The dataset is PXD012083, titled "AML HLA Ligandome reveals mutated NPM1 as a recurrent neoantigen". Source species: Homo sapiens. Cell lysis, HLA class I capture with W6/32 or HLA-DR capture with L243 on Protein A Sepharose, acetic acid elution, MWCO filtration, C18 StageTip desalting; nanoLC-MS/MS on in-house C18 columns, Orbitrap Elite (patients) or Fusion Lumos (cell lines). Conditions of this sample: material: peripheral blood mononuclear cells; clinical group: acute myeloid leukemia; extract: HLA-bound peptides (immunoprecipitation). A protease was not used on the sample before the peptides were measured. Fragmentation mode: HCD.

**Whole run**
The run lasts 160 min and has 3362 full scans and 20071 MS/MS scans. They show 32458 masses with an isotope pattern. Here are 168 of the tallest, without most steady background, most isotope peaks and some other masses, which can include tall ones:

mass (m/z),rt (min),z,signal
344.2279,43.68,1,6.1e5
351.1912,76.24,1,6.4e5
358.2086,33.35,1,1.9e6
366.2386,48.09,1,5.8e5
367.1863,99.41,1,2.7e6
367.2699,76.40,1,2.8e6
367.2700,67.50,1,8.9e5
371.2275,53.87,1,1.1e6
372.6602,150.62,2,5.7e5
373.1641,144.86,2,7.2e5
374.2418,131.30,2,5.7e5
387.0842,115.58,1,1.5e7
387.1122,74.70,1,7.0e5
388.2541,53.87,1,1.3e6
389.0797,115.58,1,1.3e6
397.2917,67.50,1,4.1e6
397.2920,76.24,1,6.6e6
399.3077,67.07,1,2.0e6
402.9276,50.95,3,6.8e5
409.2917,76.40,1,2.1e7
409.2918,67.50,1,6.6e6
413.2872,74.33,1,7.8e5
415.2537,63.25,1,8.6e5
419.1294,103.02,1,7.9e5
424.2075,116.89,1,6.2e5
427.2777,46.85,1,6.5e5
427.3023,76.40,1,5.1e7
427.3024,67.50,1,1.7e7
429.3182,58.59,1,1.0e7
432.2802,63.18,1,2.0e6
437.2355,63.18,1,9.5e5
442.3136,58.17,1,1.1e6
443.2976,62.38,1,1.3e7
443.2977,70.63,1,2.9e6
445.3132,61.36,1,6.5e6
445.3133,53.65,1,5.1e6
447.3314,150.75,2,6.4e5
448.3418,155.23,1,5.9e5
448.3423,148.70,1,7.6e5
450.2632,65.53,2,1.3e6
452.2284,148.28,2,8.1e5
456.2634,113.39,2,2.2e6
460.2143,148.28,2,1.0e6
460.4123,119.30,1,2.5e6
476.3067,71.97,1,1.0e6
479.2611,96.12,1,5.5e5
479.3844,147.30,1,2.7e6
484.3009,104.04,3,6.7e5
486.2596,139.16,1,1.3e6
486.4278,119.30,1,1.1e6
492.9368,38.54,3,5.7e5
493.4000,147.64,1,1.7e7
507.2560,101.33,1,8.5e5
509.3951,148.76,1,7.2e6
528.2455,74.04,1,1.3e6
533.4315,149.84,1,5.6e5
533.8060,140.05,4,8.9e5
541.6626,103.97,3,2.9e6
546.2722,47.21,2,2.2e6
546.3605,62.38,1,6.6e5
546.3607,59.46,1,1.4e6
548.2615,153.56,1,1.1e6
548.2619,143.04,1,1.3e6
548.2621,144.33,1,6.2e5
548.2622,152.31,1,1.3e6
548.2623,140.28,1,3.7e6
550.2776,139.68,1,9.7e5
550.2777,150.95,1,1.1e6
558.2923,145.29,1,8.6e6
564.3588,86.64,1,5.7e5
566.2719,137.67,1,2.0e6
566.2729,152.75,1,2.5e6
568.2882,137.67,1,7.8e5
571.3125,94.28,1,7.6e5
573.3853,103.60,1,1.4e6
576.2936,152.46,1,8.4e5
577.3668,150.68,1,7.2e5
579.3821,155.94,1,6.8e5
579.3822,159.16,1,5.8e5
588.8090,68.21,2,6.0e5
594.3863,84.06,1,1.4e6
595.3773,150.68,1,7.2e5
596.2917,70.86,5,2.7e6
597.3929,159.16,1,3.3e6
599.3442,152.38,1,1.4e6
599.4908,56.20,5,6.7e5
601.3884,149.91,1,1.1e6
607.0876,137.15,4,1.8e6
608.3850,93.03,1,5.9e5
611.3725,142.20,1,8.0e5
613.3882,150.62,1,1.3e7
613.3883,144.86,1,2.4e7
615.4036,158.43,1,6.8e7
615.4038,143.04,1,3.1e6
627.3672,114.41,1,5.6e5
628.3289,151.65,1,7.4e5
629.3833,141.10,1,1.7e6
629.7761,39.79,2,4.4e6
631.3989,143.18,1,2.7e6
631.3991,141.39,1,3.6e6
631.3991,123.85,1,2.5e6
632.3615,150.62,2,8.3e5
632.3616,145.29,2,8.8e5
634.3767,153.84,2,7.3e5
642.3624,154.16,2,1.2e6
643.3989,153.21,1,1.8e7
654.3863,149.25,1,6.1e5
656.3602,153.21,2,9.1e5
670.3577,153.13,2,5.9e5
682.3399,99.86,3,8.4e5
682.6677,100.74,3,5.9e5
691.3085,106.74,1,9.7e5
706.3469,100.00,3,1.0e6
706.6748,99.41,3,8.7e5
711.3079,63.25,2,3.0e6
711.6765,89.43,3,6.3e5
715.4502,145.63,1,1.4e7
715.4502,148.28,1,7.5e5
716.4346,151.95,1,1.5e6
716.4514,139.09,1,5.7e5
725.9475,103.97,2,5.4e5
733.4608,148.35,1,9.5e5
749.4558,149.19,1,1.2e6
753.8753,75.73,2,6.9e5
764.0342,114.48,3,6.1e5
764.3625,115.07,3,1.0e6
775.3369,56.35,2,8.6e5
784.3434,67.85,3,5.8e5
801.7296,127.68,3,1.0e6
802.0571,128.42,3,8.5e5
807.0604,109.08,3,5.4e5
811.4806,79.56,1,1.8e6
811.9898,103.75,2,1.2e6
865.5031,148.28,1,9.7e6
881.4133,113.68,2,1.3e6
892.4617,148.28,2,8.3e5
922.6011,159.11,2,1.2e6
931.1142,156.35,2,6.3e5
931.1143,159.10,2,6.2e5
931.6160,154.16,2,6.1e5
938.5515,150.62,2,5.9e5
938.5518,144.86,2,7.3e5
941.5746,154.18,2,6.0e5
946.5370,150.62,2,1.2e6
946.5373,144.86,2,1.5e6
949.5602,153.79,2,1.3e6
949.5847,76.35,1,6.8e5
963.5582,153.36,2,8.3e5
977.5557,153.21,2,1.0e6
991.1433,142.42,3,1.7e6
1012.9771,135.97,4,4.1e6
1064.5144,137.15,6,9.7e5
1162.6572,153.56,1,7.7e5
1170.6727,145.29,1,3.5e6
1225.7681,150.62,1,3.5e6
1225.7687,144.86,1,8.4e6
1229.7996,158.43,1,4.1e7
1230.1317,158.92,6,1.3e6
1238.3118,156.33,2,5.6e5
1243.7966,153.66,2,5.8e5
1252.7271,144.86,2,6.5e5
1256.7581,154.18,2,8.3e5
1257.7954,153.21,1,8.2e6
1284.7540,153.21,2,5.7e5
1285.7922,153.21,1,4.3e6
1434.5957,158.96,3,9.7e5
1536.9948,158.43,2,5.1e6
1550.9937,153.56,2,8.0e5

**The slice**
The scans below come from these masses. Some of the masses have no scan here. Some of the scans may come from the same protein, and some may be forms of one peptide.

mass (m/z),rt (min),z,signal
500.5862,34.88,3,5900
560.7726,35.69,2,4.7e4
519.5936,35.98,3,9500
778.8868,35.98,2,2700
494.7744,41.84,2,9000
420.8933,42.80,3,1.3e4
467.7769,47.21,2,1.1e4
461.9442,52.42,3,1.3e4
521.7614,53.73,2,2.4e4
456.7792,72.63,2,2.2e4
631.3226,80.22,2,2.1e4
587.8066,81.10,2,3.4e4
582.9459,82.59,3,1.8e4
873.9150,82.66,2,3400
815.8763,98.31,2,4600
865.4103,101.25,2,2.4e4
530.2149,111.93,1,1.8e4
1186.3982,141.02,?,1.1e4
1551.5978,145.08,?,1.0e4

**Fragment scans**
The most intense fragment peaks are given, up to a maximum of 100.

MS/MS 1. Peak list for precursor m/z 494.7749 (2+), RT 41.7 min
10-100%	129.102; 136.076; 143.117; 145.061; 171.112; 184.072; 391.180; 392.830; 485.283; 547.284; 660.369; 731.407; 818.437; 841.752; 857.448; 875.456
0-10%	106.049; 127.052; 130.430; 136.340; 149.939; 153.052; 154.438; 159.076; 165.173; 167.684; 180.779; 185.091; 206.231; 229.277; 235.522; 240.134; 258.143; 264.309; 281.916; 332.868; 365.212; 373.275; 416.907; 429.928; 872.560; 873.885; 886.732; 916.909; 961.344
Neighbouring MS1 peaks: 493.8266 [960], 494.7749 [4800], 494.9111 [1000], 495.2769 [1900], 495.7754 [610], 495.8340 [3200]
Best hit: LGSALRPSTS 0.99
Protein: Vimentin (VIM, P08670)
Explained peaks: 106.049: y(1) | 143.117: a(2) | 145.061: internal GS | 159.076: internal SA | 171.112: b(2) | 185.091: internal PS | 240.134: b(3)-H2O | 258.143: b(3) | 391.180: y(4) | 547.284: y(5) | 660.369: y(6) | 731.407: y(7) | 818.437: y(8) | 857.448: y(9)-H2O | 875.456: y(9)

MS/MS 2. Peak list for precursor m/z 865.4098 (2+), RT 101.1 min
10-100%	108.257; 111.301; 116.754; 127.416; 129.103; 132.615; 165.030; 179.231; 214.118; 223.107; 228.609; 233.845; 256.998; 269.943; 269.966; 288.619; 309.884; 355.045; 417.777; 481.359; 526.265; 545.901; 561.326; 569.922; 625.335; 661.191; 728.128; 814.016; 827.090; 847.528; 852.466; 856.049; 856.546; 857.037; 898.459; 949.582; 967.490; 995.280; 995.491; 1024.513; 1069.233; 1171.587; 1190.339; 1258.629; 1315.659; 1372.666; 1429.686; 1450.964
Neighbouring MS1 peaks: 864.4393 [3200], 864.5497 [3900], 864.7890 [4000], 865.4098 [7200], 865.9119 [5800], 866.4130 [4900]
Best hit: VGGSGGGSFGDNLVTRSY 0.99
Protein: Prelamin-A/C (LMNA, P02545)
Explained peaks: 129.103: a(2) | 214.118: b(3) | 526.265: y(4) | 625.335: y(5) | 852.466: y(7) | 967.490: y(8) | 1024.513: y(9) | 1171.587: y(10) | 1258.629: y(11) | 1315.659: y(12) | 1372.666: y(13) | 1429.686: y(14)

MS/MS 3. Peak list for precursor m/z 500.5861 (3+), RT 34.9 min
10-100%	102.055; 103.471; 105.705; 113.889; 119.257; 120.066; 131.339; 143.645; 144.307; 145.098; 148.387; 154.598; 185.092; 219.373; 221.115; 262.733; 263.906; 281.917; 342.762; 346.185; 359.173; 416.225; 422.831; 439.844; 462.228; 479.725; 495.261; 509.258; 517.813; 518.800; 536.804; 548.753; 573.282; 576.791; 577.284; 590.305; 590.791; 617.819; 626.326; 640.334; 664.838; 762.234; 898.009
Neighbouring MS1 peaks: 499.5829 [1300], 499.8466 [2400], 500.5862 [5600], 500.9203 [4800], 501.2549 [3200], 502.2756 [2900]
Best hit: TASRPSSSRSYVTT 0.90
Protein: Vimentin (VIM, P08670)
Explained peaks: 102.055: y(1)-H2O | 120.066: y(1) | 145.098: a(2) | 221.115: y(2) | 416.225: b(4) | 509.258: b(10)++ | 590.791: b(11)++

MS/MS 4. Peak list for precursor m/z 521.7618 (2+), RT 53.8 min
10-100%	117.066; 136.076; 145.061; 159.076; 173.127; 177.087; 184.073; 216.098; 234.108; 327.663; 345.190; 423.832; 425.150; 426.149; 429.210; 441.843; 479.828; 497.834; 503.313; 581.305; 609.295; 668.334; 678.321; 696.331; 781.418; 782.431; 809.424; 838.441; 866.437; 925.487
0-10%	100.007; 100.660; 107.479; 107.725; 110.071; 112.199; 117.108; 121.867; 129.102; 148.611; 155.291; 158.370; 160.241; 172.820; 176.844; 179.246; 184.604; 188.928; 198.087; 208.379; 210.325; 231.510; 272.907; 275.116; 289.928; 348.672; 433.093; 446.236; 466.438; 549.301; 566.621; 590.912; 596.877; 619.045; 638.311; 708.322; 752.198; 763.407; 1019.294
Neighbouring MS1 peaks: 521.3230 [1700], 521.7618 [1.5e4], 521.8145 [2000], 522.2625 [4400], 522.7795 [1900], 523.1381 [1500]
Best hit: STRTYSLGSA 0.99
Protein: Vimentin (VIM, P08670)
Explained peaks: 136.076: imm. Y | 159.076: y(2)-H2O | 177.087: y(2) | 216.098: y(3)-H2O | 234.108: y(3) | 345.190: b(3) | 348.672: b(6)++ | 429.210: b(4)-NH3 | 446.236: b(4) | 581.305: a(5) | 609.295: b(5) | 668.334: a(6) | 678.321: b(6)-H2O | 696.331: b(6) | 781.418: a(7) | 809.424: b(7) | 838.441: a(8) | 866.437: b(8)

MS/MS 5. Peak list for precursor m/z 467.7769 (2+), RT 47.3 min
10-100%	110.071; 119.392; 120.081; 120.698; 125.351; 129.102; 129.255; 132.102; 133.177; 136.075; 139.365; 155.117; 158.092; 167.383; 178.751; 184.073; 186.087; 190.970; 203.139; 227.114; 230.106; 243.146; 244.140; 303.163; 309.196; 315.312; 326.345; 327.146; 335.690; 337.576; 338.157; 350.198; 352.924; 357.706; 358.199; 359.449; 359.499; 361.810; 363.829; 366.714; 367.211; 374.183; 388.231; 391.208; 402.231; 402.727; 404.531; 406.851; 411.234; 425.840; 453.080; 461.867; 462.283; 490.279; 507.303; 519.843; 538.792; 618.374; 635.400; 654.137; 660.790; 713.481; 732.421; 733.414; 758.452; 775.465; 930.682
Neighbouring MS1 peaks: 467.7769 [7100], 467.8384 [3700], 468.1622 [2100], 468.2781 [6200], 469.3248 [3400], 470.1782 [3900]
Best hit: SRFVKNAL 0.99
Protein: Nuclear nucleic acid-binding protein C1D (C1D, Q13901)
Explained peaks: 120.081: imm. F | 132.102: y(1) | 203.139: y(2) | 227.114: b(2)-NH3 | 244.140: b(2) | 357.706: b(6)-H2O++ | 358.199: b(6)-NH3++ | 366.714: b(6)++ | 374.183: b(3)-NH3 | 391.208: b(3) | 402.231: b(7)++ | 462.283: a(4) | 490.279: b(4) | 618.374: b(5) | 732.421: b(6)

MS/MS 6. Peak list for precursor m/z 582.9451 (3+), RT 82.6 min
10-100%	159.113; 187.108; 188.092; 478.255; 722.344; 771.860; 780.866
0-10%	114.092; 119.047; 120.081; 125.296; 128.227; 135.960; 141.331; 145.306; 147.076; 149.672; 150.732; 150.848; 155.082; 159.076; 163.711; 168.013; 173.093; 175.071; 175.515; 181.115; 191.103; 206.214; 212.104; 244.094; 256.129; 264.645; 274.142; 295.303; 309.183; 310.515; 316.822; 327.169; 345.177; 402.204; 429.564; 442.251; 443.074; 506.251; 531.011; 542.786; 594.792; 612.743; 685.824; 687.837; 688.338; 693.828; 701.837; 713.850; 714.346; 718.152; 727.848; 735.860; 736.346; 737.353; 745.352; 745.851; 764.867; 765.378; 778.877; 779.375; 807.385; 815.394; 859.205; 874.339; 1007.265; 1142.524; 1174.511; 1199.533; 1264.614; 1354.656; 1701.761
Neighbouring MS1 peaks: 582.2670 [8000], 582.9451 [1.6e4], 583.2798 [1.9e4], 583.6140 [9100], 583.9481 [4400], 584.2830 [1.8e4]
Best hit: SVSSSSYRRMFGGPGTA 0.90
Protein: Vimentin (VIM, P08670)
Explained peaks: 120.081: imm. F | 147.076: internal SS-CO | 155.082: internal GP | 159.076: internal GT | 159.113: a(2) | 173.093: y(2)-H2O | 175.071: internal SS | 187.108: b(2) | 191.103: y(2) | 212.104: internal GGP | 256.129: b(3)-H2O | 274.142: b(3) | 327.169: y(4)-H2O | 345.177: y(4) | 402.204: y(5) | 693.828: y(13)++ | 701.837: b(13)++ | 737.353: y(14)++ | 771.860: y(15)-H2O++ | 778.877: b(15)++ | 779.375: b(15)++ M+1 | 780.866: y(15)++

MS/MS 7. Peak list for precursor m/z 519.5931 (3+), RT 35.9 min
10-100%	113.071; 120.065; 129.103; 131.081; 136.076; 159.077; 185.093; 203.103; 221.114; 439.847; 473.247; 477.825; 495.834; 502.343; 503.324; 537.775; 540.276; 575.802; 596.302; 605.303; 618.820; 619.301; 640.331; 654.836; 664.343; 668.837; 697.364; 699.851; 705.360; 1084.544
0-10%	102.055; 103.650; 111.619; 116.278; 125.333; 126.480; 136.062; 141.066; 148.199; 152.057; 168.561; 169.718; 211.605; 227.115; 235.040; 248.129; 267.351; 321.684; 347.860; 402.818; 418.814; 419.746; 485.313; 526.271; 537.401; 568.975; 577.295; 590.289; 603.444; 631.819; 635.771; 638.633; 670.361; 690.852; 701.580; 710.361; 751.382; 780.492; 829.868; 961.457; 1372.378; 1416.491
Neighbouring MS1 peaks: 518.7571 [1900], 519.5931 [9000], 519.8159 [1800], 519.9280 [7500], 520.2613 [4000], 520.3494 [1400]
Relative to scan 3, this peptide measures about 57.02 Da heavier. The peaks in common include scan 3's y(1) and y(2). Moved by the same mass, divided by the ion's charge: that scan's b(4) to 473.247 (b(5) here), b(10)++ to 537.775 (b(11)++ here), b(11)++ to 619.301 (b(12)++ here).
Best hit: GTASRPSSSRSYVTT 0.99
Protein: Vimentin (VIM, P08670)
Explained peaks: 102.055: y(1)-H2O | 120.065: y(1) | 131.081: a(2) | 136.076: imm. Y | 141.066: b(2)-H2O | 159.077: b(2) | 203.103: y(2)-H2O | 221.114: y(2) | 473.247: b(5) | 537.775: b(11)++ | 619.301: b(12)++ | 664.343: y(12)++ | 668.837: b(13)++ | 690.852: y(13)-H2O++ | 699.851: y(13)++ | 710.361: b(14)-H2O++ | 1084.544: y(10)

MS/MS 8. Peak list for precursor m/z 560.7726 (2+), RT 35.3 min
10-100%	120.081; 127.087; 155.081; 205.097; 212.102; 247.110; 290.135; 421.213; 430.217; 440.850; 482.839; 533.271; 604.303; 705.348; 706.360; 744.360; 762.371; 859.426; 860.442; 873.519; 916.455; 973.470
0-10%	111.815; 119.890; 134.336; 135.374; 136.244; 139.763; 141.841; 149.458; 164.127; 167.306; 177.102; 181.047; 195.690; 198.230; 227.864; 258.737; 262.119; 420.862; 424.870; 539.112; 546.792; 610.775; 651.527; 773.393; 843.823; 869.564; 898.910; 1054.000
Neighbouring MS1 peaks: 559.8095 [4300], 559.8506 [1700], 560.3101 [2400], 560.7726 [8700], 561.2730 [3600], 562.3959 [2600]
Best hit: FGGPGTASRPSS 0.99
Protein: Vimentin (VIM, P08670)
Explained peaks: 120.081: imm. F | 127.087: internal GP-CO | 155.081: internal GP | 177.102: a(2) | 205.097: b(2) | 212.102: internal GGP | 262.119: b(3) | 290.135: y(3) | 421.213: y(9)-H2O++ | 430.217: y(9)++ | 533.271: y(5) | 604.303: y(6) | 705.348: y(7) | 744.360: y(8)-H2O | 762.371: y(8) | 859.426: y(9) | 916.455: y(10) | 973.470: y(11)

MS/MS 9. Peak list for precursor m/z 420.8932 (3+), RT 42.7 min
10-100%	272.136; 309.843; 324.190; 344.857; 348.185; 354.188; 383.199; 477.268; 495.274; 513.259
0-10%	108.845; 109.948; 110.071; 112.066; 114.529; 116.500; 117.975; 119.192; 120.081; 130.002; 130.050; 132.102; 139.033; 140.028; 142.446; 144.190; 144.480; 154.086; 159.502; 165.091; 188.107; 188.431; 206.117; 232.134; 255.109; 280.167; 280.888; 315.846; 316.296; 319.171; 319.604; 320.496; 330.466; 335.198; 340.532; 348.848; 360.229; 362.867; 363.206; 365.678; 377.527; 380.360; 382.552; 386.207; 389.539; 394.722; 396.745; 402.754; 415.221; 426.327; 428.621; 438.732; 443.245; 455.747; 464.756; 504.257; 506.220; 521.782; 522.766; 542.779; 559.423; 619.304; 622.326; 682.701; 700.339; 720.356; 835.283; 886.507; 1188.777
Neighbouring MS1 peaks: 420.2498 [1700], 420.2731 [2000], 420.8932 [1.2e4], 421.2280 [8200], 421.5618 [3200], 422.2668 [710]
Best hit: DRLRTERDSL 0.99
Protein: Protein Hook homolog 3 (HOOK3, Q86VS8)
Explained peaks: 132.102: y(1) | 255.109: b(2)-NH3 | 272.136: b(2) | 382.552: y(9)+++ | 386.207: b(6)++ | 415.221: prec-NH3+++ | 438.732: y(7)++ | 455.747: b(7)-NH3++ | 495.274: y(8)++ | 513.259: b(8)-NH3++ | 521.782: b(8)++ | 619.304: y(5) | 720.356: y(6)

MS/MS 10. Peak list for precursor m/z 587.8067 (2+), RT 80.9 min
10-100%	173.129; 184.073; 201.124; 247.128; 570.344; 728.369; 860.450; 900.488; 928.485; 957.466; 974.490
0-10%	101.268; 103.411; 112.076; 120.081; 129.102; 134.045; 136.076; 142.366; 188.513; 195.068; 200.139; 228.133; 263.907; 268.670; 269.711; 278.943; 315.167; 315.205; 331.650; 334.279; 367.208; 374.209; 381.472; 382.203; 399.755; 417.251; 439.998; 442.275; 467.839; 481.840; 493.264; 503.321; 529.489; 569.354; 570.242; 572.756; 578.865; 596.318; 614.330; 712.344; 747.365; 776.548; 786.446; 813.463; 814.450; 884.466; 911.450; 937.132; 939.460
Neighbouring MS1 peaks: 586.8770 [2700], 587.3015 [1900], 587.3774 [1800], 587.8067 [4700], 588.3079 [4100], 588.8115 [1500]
Best hit: SLNLRETNLD 0.99
Protein: Vimentin (VIM, P08670)
Explained peaks: 134.045: y(1) | 173.129: a(2) | 200.139: internal LN-CO | 201.124: b(2) | 228.133: internal LN | 247.128: y(2) | 315.167: b(3) | 747.365: y(6) | 786.446: a(7) | 814.450: b(7) | 860.450: y(7) | 900.488: a(8) | 928.485: b(8) | 957.466: y(8)-NH3 | 974.490: y(8)

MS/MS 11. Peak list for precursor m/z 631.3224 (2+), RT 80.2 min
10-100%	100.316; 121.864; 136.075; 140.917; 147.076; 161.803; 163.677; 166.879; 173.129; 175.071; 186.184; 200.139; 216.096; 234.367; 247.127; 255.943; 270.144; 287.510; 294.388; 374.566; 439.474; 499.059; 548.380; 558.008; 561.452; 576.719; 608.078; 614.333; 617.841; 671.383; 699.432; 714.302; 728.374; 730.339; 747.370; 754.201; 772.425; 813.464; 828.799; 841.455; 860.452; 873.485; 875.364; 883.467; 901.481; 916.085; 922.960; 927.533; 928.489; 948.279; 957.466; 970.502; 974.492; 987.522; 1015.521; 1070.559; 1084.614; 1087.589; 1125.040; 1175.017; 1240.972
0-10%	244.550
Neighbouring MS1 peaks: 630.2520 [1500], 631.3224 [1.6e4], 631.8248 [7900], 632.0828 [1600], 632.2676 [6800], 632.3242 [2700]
Compared with scan 10, this peptide measures about 87.03 Da heavier. Shared peaks include scan 10's y(2), y(6), y(7) and y(8). Shifted by that mass: that scan's b(7) to 901.481 (b(8) here), b(8) to 1015.521 (b(9) here).
Best hit: SSLNLRETNLD 0.99
Protein: Vimentin (VIM, P08670)
Explained peaks: 147.076: a(2) | 175.071: b(2) | 247.127: y(2) | 270.144: b(3)-H2O | 671.383: b(6) | 730.339: y(6)-NH3 | 747.370: y(6) | 860.452: y(7) | 873.485: a(8) | 883.467: b(8)-H2O | 901.481: b(8) | 957.466: y(8)-NH3 | 974.492: y(8) | 987.522: a(9) | 1015.521: b(9) | 1070.559: y(9)-NH3 | 1087.589: y(9)

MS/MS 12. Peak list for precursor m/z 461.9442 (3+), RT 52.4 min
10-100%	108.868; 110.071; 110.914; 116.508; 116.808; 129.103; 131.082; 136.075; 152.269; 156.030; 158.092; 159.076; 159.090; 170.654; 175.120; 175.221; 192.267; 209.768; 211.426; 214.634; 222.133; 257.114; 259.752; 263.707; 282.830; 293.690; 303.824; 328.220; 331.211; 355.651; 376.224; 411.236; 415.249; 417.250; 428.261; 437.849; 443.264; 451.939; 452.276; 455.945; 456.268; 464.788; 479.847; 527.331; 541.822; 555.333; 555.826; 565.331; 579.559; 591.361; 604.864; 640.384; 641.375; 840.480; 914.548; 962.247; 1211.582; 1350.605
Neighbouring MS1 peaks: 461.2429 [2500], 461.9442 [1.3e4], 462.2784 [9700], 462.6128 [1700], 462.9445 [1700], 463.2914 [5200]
Best hit: SAVRLRSSVPGVR 0.99
Protein: Vimentin (VIM, P08670)
Explained peaks: 131.082: a(2) | 158.092: y(1)-NH3 | 159.076: b(2) | 175.120: y(1) | 214.634: y(4)++ | 331.211: y(3) | 411.236: y(4)-NH3 | 428.261: y(4) | 455.945: prec-H2O+++ | 456.268: prec-NH3+++ | 527.331: b(5) | 555.333: y(10)-NH3++ | 555.826: b(11)++ | 604.864: y(11)-NH3++ | 640.384: y(12)-NH3++ | 840.480: b(8)-NH3

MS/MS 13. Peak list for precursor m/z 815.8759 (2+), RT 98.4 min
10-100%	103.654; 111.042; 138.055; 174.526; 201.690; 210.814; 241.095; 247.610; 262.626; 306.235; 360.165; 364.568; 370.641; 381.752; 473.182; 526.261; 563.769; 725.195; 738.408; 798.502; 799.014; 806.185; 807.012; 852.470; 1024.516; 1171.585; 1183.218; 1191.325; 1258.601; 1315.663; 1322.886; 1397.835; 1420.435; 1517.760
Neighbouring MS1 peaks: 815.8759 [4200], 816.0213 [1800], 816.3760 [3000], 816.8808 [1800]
Against scan 2, this peptide measures about 99.07 Da lighter. Recurring here: scan 2's y(4), y(7), y(9), y(10) and y(11).
Best hit: GGSGGGSFGDNLVTRSY 0.90
Protein: Prelamin-A/C (LMNA, P02545)
Explained peaks: 241.095: b(4)-H2O | 526.261: y(4) | 738.408: y(6) | 852.470: y(7) | 1024.516: y(9) | 1171.585: y(10) | 1258.601: y(11)

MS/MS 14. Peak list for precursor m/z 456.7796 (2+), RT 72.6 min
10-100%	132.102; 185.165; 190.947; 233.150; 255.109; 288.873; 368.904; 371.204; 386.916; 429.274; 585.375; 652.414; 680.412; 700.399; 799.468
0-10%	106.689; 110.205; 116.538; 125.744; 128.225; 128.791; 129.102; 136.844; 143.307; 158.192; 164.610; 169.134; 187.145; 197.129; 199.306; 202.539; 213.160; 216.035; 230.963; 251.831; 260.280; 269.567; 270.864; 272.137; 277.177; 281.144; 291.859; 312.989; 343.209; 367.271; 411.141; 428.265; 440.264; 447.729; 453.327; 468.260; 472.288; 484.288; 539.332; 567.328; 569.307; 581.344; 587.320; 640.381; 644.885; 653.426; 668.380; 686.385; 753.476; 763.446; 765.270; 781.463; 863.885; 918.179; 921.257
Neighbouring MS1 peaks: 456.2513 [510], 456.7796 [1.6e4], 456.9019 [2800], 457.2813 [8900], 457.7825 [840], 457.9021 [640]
Best hit: IVDRPVTL 0.98
Protein: NADH dehydrogenase [ubiquinone] 1 beta subcomplex subunit 10 (NDUFB10, O96000)
Explained peaks: 132.102: y(1) | 169.134: internal PV-CO | 185.165: a(2) | 197.129: internal PV | 213.160: b(2) | 233.150: y(2) | 272.137: internal DR | 371.204: internal VDR | 429.274: y(4) | 468.260: internal VDRP | 484.288: b(4) | 581.344: b(5) | 585.375: y(5) | 652.414: a(6) | 680.412: b(6) | 700.399: y(6) | 763.446: b(7)-H2O | 781.463: b(7) | 799.468: y(7)

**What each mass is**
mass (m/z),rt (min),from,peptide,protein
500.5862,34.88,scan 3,TASRPSSSRSYVTT,VIM
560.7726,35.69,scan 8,FGGPGTASRPSS,VIM
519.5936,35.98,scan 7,GTASRPSSSRSYVTT,VIM
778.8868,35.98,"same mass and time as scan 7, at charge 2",GTASRPSSSRSYVTT,VIM
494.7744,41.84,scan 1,LGSALRPSTS,VIM
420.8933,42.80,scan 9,DRLRTERDSL,HOOK3
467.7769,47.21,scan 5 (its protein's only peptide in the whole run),SRFVKNAL,C1D (rests on one peptide)
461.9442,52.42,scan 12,SAVRLRSSVPGVR,VIM
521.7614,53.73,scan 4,STRTYSLGSA,VIM
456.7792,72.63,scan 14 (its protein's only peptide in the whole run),IVDRPVTL,NDUFB10 (rests on one peptide)
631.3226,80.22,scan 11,SSLNLRETNLD,VIM
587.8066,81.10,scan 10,SLNLRETNLD,VIM
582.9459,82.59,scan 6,SVSSSSYRRMFGGPGTA,VIM
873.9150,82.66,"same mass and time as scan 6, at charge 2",SVSSSSYRRMFGGPGTA,VIM
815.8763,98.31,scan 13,GGSGGGSFGDNLVTRSY,LMNA
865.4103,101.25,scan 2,VGGSGGGSFGDNLVTRSY,LMNA
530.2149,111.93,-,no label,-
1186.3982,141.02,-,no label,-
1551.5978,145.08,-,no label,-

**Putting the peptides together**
- Scans 1, 3, 4, 6, 7, 8, 10, 11 and 12: 9 peptides of Vimentin (VIM, P08670). These scans cover residues 5-49, 66-78 and 419-429 of its 466 residues.
- Scans 2 and 13: 2 peptides of Prelamin-A/C (LMNA, P02545). These scans cover residues 629-646 of its 664 residues.